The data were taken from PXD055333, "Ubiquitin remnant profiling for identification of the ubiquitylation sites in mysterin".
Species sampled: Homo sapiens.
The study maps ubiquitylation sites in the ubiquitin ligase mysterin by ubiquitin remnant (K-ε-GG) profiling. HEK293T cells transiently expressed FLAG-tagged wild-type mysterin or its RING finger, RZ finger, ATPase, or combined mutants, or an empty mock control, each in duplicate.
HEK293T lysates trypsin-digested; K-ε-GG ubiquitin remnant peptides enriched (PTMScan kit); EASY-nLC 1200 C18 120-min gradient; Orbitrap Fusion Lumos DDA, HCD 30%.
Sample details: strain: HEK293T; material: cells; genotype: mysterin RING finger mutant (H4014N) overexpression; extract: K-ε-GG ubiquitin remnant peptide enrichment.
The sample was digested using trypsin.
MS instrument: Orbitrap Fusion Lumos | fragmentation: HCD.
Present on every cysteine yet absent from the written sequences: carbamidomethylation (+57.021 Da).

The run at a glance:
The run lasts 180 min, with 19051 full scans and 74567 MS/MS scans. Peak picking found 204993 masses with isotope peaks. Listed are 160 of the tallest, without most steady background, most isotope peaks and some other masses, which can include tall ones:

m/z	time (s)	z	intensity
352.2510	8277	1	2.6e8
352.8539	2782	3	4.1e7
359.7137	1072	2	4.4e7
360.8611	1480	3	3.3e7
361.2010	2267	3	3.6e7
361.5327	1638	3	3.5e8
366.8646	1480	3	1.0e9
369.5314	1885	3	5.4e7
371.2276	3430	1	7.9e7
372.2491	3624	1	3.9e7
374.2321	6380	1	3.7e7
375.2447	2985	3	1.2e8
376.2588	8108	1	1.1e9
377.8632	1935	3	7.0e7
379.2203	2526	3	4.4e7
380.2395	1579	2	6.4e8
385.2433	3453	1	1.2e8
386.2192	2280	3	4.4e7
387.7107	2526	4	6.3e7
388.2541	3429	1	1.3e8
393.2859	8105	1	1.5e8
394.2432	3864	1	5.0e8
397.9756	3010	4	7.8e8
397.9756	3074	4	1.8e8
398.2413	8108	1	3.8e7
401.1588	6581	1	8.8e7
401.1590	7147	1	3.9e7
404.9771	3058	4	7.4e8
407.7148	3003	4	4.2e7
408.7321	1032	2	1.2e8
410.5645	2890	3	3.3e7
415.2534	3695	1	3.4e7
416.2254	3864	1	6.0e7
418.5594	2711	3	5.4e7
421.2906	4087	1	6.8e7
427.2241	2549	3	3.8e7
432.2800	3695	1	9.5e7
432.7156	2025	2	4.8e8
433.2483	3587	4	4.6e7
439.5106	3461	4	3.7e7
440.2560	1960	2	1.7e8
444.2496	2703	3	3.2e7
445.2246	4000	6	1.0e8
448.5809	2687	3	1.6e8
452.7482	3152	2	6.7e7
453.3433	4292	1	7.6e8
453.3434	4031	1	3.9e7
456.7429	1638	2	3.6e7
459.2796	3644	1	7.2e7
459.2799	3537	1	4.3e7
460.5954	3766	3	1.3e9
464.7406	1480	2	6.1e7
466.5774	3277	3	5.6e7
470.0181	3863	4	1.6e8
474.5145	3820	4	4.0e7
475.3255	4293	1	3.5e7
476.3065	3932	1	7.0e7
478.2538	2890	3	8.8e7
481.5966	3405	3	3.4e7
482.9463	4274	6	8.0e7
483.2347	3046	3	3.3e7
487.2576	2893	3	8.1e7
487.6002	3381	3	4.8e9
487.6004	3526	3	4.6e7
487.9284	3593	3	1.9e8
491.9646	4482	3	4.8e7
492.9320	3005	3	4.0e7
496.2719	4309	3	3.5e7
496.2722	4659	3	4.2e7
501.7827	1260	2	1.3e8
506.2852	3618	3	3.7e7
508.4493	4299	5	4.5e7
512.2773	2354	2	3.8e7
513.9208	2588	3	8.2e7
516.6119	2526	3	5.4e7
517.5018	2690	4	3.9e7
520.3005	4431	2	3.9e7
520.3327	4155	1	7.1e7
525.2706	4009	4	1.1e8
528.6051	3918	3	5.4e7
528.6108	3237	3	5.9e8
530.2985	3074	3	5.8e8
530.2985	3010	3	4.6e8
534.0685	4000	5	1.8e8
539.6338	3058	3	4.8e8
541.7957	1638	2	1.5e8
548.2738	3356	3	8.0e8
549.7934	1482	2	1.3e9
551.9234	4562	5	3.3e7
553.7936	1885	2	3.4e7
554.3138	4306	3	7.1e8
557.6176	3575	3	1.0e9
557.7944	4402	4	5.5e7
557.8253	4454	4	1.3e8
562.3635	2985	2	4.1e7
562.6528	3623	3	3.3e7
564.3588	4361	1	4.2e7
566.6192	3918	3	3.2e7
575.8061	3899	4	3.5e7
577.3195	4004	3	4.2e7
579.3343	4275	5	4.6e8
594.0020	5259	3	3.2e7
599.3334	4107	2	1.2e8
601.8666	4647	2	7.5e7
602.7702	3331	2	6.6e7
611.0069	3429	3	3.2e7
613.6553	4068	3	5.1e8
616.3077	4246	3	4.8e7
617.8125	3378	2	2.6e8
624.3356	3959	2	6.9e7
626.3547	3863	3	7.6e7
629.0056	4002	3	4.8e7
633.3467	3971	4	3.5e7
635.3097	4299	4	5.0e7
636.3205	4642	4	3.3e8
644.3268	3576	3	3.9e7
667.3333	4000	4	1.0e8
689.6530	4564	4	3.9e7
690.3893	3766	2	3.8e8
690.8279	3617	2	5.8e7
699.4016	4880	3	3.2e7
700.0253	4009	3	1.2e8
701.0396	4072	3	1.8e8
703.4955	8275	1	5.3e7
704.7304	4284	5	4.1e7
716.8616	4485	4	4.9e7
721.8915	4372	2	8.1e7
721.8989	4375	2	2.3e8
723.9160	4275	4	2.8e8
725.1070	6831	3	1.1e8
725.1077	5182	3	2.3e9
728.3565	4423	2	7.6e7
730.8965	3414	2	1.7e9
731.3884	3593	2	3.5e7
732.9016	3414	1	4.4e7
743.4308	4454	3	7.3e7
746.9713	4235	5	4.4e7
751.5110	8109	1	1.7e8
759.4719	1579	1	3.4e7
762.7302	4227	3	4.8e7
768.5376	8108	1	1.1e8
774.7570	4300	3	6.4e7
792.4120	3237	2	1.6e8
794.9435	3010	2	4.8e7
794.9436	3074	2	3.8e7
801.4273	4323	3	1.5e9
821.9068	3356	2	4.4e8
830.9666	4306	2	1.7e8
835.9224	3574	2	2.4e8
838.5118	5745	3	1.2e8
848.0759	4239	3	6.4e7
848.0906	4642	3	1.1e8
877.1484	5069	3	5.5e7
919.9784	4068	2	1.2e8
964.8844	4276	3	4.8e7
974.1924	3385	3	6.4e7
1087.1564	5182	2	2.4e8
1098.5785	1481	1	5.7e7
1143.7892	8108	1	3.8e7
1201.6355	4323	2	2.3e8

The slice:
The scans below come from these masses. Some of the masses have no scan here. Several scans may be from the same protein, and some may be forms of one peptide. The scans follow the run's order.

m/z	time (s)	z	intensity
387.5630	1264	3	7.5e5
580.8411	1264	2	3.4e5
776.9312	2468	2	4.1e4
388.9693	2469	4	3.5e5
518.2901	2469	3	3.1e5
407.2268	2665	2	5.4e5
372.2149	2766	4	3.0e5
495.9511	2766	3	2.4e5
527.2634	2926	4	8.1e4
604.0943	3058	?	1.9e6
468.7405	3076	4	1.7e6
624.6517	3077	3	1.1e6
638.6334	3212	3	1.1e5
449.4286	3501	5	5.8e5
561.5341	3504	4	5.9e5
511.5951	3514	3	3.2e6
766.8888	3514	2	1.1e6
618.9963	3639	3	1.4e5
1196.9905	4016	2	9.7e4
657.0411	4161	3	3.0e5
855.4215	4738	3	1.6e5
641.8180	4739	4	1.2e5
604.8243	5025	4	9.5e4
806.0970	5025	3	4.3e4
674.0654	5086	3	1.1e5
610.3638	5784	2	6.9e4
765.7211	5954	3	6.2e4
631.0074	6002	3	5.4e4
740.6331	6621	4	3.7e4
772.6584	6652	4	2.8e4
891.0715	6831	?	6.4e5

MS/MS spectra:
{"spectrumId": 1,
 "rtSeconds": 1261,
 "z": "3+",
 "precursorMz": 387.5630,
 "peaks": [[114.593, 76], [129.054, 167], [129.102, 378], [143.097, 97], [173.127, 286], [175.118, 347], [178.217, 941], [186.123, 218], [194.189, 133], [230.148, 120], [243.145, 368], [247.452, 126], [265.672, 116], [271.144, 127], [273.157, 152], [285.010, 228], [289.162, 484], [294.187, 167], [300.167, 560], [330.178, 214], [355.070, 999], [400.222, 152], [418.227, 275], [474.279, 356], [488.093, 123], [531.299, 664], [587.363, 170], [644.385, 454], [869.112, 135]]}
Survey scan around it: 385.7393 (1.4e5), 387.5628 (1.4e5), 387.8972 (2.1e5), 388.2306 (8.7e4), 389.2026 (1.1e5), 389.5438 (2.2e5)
Candidate peptides:
#1 KTSTVLK(+114.04)NR | confident
Fragment ions: {"175.118": "y1", "230.148": "b2", "289.162": "y2", "400.222": "b4-H2O", "418.227": "b4", "531.299": "y3", "644.385": "y4"}

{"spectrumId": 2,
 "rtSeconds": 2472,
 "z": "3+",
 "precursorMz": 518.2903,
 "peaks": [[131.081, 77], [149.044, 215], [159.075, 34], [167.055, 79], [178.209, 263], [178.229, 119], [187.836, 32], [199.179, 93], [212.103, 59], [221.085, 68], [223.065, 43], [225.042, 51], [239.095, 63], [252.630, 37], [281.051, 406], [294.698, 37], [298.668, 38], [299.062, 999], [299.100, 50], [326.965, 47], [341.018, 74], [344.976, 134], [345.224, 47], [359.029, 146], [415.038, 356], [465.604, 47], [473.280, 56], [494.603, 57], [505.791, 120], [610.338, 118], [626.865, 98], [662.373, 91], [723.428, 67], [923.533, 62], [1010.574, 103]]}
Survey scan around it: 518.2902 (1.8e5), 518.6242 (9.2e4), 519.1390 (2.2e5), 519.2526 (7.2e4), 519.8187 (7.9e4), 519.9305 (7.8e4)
Candidate peptides:
#1 ASAAK(+114.04)SSLIHQGIR | confident
Fragment ions: {"131.081": "a2", "159.075": "b2", "212.103": "b3-H2O", "345.224": "y3", "473.280": "y4", "505.791": "y9^2", "610.338": "y5", "626.865": "y10^2", "662.373": "y11^2", "723.428": "y6", "923.533": "y8", "1010.574": "y9"}

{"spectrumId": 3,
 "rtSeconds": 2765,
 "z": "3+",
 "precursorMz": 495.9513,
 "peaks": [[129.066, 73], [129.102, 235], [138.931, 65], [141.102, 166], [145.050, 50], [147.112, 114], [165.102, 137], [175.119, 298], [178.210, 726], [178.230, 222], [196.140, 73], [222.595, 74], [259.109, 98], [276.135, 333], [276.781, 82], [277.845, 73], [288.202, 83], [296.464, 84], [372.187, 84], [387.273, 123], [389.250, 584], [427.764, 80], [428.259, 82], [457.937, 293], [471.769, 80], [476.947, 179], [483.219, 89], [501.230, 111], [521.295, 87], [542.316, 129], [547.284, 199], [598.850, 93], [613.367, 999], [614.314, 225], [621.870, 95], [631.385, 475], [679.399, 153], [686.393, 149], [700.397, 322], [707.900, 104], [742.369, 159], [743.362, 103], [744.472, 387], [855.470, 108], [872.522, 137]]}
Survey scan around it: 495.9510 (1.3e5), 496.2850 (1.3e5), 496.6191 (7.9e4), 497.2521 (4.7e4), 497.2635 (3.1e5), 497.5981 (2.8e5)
Candidate peptides:
#1 AGDKELQLK(+114.04)TLR | confident
Fragment ions: {"129.066": "b2", "175.119": "y1", "288.202": "y2", "372.187": "b4", "389.250": "y3", "427.764": "y6-H2O^2", "428.259": "y6-NH3^2", "483.219": "b5-H2O", "501.230": "b5", "613.367": "y4-H2O", "614.314": "b6", "621.870": "y9^2", "631.385": "y4", "679.399": "y10^2", "707.900": "y11^2", "742.369": "b7", "744.472": "y5", "855.470": "b8", "872.522": "y6"}

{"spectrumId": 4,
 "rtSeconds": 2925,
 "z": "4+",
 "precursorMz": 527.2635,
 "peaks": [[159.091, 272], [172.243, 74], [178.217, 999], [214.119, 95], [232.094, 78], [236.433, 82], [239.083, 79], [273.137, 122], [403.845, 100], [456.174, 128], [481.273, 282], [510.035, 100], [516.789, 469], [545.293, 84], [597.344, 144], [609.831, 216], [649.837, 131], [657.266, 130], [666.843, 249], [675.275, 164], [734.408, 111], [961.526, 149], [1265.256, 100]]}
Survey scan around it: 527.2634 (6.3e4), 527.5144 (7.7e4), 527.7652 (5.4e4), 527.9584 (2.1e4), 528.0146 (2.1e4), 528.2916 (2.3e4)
Candidate peptides:
#1 QQTDMAVNWAGGLHHAK(+114.04)K | likely
#2 QQTDMAVNWAGGLHHAKK(+114.04) | unlikely
The site of the modification is ambiguous.
Fragment ions under the best match: {"159.091": "imm. W", "214.119": "internal VN", "456.174": "b4-NH3", "481.273": "y8^2", "516.789": "y9^2", "545.293": "y14^3", "597.344": "y4", "609.831": "y10^2", "657.266": "b6-H2O", "666.843": "y11^2", "675.275": "b6", "734.408": "y5", "961.526": "y8"}

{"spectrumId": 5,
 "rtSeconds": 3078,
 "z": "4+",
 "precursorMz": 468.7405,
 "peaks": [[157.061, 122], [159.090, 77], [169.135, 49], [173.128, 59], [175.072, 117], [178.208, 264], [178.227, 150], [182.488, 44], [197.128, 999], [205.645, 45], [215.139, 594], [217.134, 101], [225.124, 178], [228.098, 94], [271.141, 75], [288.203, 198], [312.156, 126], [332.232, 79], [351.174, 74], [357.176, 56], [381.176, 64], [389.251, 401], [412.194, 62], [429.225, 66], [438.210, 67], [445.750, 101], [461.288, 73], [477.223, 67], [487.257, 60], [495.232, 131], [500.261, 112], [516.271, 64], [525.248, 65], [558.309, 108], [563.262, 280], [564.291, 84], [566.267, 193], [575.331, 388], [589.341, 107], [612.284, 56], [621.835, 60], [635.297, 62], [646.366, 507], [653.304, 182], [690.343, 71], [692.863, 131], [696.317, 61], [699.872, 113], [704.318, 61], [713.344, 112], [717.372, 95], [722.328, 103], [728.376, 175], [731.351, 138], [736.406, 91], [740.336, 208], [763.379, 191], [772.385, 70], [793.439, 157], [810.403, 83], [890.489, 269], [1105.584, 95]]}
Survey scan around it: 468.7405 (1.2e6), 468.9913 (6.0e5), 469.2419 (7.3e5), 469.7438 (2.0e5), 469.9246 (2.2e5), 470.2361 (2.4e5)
Candidate peptides:
#1 EISSAAAHSQPFAWK(+114.04)K | confident
Fragment ions: {"159.090": "imm. W", "215.139": "a2", "225.124": "b2-H2O", "312.156": "b3-H2O", "389.251": "y2", "445.750": "y6^2", "500.261": "internal AWK(+114.04)", "558.309": "y3-NH3", "575.331": "y3", "646.366": "y4", "692.863": "y11^2", "728.376": "y12^2", "763.379": "y13-NH3^2", "793.439": "y5", "890.489": "y6", "1105.584": "y8"}

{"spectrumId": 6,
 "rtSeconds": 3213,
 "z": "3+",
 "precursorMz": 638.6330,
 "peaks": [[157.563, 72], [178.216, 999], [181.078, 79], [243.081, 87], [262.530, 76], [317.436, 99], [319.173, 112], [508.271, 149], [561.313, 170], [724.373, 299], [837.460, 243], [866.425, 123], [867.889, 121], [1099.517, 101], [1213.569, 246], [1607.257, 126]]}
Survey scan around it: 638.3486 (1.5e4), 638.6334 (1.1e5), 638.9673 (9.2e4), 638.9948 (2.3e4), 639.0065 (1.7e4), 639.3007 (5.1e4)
Candidate peptides:
#1 VCNEVVDTCLYK(+114.04)GSR | probable
Fragment ions: {"319.173": "y3", "561.313": "y4", "724.373": "y5", "837.460": "y6", "1213.569": "y9"}

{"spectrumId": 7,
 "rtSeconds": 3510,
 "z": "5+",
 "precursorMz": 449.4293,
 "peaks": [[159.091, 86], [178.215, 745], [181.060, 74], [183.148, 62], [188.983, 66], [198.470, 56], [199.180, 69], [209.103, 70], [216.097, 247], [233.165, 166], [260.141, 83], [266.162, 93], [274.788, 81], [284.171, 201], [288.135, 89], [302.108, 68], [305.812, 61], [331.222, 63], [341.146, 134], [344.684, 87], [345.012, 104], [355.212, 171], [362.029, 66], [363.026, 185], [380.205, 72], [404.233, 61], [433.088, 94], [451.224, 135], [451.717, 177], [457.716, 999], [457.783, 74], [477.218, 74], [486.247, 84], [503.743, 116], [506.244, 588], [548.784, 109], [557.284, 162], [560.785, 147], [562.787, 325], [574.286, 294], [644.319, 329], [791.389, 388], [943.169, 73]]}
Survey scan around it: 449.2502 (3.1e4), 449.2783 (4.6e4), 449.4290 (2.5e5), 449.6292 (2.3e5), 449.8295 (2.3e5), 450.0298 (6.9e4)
Candidate peptides:
#1 HK(+114.04)GHPQDPLLSQFSAMAHK | confident
Fragment ions: {"209.103": "internal AH", "216.097": "internal SQ", "266.162": "y2-H2O", "284.171": "y2", "341.146": "internal PQD", "355.212": "y3", "380.205": "b2", "451.224": "y8-H2O^2", "451.717": "y8-NH3^2", "457.716": "b7^2", "486.247": "y4", "503.743": "y9^2", "506.244": "b8^2", "557.284": "y5", "562.787": "b9^2", "574.286": "b4", "644.319": "y6", "791.389": "y7"}

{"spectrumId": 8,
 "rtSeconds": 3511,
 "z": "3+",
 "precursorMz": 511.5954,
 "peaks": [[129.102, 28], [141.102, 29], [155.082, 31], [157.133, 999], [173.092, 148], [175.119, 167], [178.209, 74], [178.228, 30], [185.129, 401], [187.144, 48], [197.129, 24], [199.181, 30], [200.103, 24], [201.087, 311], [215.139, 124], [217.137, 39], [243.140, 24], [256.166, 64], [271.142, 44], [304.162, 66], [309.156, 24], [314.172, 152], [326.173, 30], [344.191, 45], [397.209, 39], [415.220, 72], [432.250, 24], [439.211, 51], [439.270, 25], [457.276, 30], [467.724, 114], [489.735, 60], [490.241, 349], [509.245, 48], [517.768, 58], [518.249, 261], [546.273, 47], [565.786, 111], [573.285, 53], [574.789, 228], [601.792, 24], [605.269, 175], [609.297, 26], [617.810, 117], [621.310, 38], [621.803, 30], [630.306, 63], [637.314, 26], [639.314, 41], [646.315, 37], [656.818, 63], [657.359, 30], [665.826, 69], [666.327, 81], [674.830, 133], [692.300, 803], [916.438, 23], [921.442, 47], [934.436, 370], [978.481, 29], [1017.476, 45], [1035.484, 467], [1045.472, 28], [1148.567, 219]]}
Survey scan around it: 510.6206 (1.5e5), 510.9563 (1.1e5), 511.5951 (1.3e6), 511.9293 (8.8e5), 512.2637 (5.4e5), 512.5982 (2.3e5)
Candidate peptides:
#1 ALAELTK(+114.04)SDWER | confident
Fragment ions: {"157.133": "a2", "173.092": "internal AE-CO", "175.119": "y1", "185.129": "b2", "187.144": "internal LT-CO", "197.129": "internal LT-H2O", "201.087": "internal AE", "215.139": "internal LT", "256.166": "b3", "304.162": "y2", "314.172": "internal LAE", "344.191": "internal TK(+114.04)", "415.220": "internal AELT", "439.270": "internal LTK(+114.04)-H2O", "457.276": "internal LTK(+114.04)", "467.724": "y6^2", "490.241": "y3", "509.245": "y7-H2O^2", "518.249": "y7^2", "565.786": "y8-H2O^2", "574.789": "y8^2", "605.269": "y4", "630.306": "y9-H2O^2", "639.314": "y9^2", "665.826": "y10-H2O^2", "666.327": "y10-H2O^2 M+1", "674.830": "y10^2", "692.300": "y5", "916.438": "y6-H2O", "934.436": "y6", "1017.476": "y7-H2O", "1035.484": "y7", "1148.567": "y8"}

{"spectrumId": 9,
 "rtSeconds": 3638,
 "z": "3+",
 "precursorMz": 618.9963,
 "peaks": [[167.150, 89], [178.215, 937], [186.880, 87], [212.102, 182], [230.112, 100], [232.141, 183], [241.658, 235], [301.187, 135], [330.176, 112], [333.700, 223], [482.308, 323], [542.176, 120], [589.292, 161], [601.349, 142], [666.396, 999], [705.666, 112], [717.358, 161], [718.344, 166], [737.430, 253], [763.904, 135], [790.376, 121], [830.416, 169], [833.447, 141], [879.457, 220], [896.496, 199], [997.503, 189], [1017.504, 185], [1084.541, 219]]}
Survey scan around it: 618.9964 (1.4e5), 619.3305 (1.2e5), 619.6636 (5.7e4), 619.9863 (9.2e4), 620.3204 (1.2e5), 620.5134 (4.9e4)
Candidate peptides:
#1 ASAVLSK(+114.04)SMEAPSPPLR | probable
Fragment ions: {"212.102": "b3-H2O", "230.112": "b3", "241.658": "y4^2", "330.176": "internal SK(+114.04)", "333.700": "y6^2", "482.308": "y4", "666.396": "y6", "737.430": "y7", "763.904": "y13^2", "1084.541": "y10"}

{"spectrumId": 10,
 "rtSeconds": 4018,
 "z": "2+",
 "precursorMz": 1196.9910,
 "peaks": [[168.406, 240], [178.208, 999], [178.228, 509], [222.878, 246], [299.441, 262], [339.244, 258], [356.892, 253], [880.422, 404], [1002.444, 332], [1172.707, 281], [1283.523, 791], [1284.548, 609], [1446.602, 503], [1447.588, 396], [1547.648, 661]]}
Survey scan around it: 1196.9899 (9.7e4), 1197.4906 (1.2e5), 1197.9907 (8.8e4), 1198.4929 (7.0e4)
Candidate peptides:
#1 (+42.01)-MDGEEK(+114.04)TYGGCEGPDAMYVK | possible
Fragment ions: {"880.422": "y8", "1283.523": "y12", "1446.602": "y13", "1547.648": "y14"}

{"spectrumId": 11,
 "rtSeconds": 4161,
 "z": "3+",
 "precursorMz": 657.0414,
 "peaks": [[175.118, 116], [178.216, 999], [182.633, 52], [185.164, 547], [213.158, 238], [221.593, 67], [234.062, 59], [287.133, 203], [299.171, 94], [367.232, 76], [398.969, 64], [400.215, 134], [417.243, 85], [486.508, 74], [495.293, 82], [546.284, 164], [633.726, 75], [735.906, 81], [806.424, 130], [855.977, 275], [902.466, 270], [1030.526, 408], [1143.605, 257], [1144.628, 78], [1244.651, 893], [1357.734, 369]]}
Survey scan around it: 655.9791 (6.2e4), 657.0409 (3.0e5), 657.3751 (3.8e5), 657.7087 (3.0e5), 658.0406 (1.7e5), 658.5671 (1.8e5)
Candidate peptides:
#1 LVTANLITIQNK(+114.04)ELER | confident
Fragment ions: {"175.118": "y1", "185.164": "a2", "213.158": "b2", "287.133": "y2-NH3", "299.171": "internal ANL", "367.232": "b4-H2O", "400.215": "y3-NH3", "417.243": "y3", "546.284": "y4", "735.906": "y11^2", "902.466": "y6", "1030.526": "y7", "1143.605": "y8", "1244.651": "y9", "1357.734": "y10"}

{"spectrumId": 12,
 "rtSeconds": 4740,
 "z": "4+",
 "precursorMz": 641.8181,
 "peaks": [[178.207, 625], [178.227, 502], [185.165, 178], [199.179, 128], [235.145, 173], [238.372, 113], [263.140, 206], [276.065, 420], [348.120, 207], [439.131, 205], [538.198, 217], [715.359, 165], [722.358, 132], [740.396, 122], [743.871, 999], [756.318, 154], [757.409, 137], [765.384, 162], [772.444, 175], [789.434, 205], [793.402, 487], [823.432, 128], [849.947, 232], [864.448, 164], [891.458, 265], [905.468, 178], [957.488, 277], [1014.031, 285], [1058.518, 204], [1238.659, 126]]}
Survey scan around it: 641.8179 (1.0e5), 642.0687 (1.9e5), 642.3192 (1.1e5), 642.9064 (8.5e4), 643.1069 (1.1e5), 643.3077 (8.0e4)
Candidate peptides:
#1 DCYVLSQLVGEK(+114.04)GHVTGIDMTK | confident
Fragment ions: {"235.145": "internal YV-CO", "263.140": "internal YV", "276.065": "b2", "348.120": "internal DMT", "439.131": "b3", "538.198": "b4", "715.359": "y12^2", "743.871": "y13^2", "765.384": "y7", "793.402": "y14^2", "849.947": "y15^2", "864.448": "y8", "905.468": "y16-NH3^2", "957.488": "y17^2", "1014.031": "y18^2", "1058.518": "y10"}

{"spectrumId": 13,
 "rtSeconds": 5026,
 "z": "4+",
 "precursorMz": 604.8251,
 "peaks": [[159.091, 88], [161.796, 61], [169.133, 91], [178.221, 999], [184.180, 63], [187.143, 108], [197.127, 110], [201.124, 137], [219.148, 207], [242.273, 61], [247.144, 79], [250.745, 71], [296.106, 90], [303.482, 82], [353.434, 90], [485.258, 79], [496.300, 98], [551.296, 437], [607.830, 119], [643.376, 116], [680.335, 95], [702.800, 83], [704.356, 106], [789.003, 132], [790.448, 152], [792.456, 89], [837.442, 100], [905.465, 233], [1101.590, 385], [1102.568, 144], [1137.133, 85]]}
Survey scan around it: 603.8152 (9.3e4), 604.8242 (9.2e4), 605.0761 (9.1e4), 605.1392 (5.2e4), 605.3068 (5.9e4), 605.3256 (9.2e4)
Candidate peptides:
#1 FVK(+114.04)EIQNQTLPVDFFAHLR | probable
Fragment ions: {"219.148": "a2", "247.144": "b2", "496.300": "y4", "551.296": "b8^2", "607.830": "y10^2", "643.376": "y5", "790.448": "y6", "905.465": "y7", "1101.590": "b8"}

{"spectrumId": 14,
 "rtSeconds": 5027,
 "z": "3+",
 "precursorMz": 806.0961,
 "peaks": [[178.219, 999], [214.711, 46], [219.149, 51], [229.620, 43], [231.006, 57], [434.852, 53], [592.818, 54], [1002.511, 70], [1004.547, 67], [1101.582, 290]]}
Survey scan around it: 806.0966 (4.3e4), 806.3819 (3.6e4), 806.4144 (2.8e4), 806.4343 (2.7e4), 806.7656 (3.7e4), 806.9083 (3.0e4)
Candidate peptides:
#1 FVK(+114.04)EIQNQTLPVDFFAHLR | possible
Fragment ions: {"219.149": "a2", "592.818": "b9-H2O^2", "1004.547": "y8", "1101.582": "b8"}

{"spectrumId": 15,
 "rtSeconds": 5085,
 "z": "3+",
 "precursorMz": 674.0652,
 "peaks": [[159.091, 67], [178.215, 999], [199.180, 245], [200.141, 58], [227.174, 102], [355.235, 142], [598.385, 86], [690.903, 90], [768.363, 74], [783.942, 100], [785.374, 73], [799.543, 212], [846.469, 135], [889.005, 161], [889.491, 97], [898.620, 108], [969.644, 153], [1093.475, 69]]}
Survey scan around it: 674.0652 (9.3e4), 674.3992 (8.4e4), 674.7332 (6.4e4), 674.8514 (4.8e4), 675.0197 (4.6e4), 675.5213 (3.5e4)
Candidate peptides:
#1 LLQVGEEGPQAVAK(+114.04)LLIK | probable
Fragment ions: {"199.180": "a2", "227.174": "b2", "355.235": "b3", "690.903": "y12^2", "783.942": "y14^2", "799.543": "y6", "889.005": "y16-NH3^2", "898.620": "y7", "969.644": "y8"}

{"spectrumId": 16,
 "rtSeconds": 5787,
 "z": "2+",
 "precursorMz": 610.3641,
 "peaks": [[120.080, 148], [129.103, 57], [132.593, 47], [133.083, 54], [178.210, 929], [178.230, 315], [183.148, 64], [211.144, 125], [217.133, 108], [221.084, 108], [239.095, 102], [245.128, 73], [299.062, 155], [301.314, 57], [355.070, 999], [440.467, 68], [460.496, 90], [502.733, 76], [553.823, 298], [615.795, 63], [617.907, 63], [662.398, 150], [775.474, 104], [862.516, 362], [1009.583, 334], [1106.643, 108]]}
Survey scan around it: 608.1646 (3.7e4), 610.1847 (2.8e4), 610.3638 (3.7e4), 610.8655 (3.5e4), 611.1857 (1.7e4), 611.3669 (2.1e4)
Candidate peptides:
#1 LPFSLQVFLR | confident
Fragment ions: {"120.080": "imm. F", "183.148": "a2", "211.144": "b2", "553.823": "y9^2", "662.398": "y5", "862.516": "y7", "1009.583": "y8", "1106.643": "y9"}

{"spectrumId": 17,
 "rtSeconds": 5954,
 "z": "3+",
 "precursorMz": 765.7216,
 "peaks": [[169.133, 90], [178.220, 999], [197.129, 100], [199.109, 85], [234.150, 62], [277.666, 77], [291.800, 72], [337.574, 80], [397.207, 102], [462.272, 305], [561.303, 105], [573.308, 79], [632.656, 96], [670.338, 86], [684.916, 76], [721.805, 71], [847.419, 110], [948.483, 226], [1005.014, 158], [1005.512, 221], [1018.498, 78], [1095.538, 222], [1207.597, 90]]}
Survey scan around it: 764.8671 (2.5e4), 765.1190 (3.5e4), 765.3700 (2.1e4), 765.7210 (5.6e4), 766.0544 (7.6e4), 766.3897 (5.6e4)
Candidate peptides:
#1 (+42.01)-MIPVAEFK(+114.04)QFTEQQPAFK | probable
Fragment ions: {"397.207": "internal PVAE", "462.272": "y4", "573.308": "y5-NH3", "847.419": "y7", "948.483": "y8", "1005.014": "y16^2", "1005.512": "y16^2 M+1", "1095.538": "y9"}

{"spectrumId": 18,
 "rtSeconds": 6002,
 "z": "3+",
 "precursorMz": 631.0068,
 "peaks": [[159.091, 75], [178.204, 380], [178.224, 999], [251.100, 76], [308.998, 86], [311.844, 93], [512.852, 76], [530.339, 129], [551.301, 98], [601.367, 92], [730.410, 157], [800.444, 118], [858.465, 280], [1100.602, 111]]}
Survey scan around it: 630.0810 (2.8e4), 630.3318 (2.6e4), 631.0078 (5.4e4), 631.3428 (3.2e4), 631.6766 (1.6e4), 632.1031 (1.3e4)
Candidate peptides:
#1 GSFSLLWK(+114.04)GAEALLER | probable
Fragment ions: {"159.091": "imm. W", "601.367": "y5", "730.410": "y6", "800.444": "y13^2", "858.465": "y8", "1100.602": "y9"}

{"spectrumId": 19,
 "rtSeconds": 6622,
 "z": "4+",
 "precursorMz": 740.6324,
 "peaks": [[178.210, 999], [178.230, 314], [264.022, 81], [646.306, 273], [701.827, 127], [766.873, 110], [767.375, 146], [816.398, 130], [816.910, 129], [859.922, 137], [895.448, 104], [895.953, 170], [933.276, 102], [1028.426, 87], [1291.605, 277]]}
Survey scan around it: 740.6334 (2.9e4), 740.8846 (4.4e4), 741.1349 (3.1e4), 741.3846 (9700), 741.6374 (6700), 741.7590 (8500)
Candidate peptides:
#1 GVCTGWLALLVASVLQPNIHASHEDSGK | possible
Fragment ions: {"646.306": "y12^2", "701.827": "y13-NH3^2", "766.873": "y14^2", "767.375": "y14^2 M+1", "816.398": "y15^2", "859.922": "y16^2", "895.448": "y17^2", "895.953": "y17^2 M+1", "1291.605": "y12"}

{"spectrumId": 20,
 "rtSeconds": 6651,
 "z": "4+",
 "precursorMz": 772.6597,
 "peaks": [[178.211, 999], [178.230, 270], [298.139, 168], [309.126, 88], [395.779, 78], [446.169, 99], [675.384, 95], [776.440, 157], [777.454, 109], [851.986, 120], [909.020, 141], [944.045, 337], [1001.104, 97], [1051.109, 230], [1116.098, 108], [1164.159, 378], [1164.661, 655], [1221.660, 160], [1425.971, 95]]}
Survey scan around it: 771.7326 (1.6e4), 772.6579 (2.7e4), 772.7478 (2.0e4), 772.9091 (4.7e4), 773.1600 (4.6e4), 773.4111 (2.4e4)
Candidate peptides:
#1 DSLSGWDPETLALLLREELQAYK(+114.04)AVR | possible
Fragment ions: {"298.139": "b3-H2O", "446.169": "internal SGWD", "776.440": "y19^3", "851.986": "y13^2", "944.045": "y15^2", "1051.109": "y17^2", "1164.159": "y19^2", "1164.661": "y19^2 M+1"}

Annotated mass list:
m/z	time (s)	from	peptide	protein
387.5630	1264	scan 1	KTSTVLK(+114.04)NR	GEMIN4
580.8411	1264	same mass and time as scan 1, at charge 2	KTSTVLK(+114.04)NR	GEMIN4
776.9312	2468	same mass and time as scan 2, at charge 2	ASAAK(+114.04)SSLIHQGIR	CDC20
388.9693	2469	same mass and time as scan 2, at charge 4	ASAAK(+114.04)SSLIHQGIR	CDC20
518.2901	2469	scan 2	ASAAK(+114.04)SSLIHQGIR	CDC20
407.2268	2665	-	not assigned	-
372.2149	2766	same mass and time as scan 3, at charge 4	AGDKELQLK(+114.04)TLR	ESPL1
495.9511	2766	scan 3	AGDKELQLK(+114.04)TLR	ESPL1
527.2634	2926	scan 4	QQTDMAVNWAGGLHHAK(+114.04)K (site uncertain)	HDAC2
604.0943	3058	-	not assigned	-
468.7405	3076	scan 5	EISSAAAHSQPFAWK(+114.04)K	GEMIN4
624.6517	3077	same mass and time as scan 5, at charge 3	EISSAAAHSQPFAWK(+114.04)K	GEMIN4
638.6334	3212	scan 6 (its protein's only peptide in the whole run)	VCNEVVDTCLYK(+114.04)GSR	PPM1A (rests on one peptide)
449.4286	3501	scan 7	HK(+114.04)GHPQDPLLSQFSAMAHK	GEMIN4
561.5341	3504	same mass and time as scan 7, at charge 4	HK(+114.04)GHPQDPLLSQFSAMAHK	GEMIN4
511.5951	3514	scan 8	ALAELTK(+114.04)SDWER	GEMIN4
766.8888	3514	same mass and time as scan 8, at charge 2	ALAELTK(+114.04)SDWER	GEMIN4
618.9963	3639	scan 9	ASAVLSK(+114.04)SMEAPSPPLR	ESPL1
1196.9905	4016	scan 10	(+42.01)-MDGEEK(+114.04)TYGGCEGPDAMYVK (uncertain)	ELOC, if the peptide is right
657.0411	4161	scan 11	LVTANLITIQNK(+114.04)ELER	AS3MT
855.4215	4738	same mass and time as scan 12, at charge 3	DCYVLSQLVGEK(+114.04)GHVTGIDMTK	AS3MT
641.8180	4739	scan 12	DCYVLSQLVGEK(+114.04)GHVTGIDMTK	AS3MT
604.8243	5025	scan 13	FVK(+114.04)EIQNQTLPVDFFAHLR	MTRR
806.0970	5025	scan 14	FVK(+114.04)EIQNQTLPVDFFAHLR (uncertain)	MTRR, if the peptide is right
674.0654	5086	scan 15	LLQVGEEGPQAVAK(+114.04)LLIK	ESPL1
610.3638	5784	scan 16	LPFSLQVFLR	LRRC8E
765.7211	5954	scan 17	(+42.01)-MIPVAEFK(+114.04)QFTEQQPAFK	LRRC8E
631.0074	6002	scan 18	GSFSLLWK(+114.04)GAEALLER	ESPL1
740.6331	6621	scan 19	GVCTGWLALLVASVLQPNIHASHEDSGK (uncertain)	MTRR, if the peptide is right
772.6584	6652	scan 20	DSLSGWDPETLALLLREELQAYK(+114.04)AVR (uncertain)	ESPL1, if the peptide is right
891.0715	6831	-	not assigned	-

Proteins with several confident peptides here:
- Scans 1, 5, 7 and 8: 4 peptides of Gem-associated protein 4 (GEMIN4, P57678). These scans cover residues 30-41, 52-67, 170-188 and 389-397 of its 1058 residues.
- Scans 3, 9, 15 and 18: 4 peptides of Separin (ESPL1, Q14674). These scans cover residues 146-161, 300-334 and 559-570 of its 2120 residues. Scan 20 may belong here too.
- Scans 11 and 12: 2 peptides of Arsenite methyltransferase (AS3MT, Q9HBK9). These scans cover residues 84-105 and 230-245 of its 375 residues.
- Scans 16 and 17: 2 peptides of Volume-regulated anion channel subunit LRRC8E (LRRC8E, Q6NSJ5). These scans cover residues 1-18 and 474-483 of its 796 residues.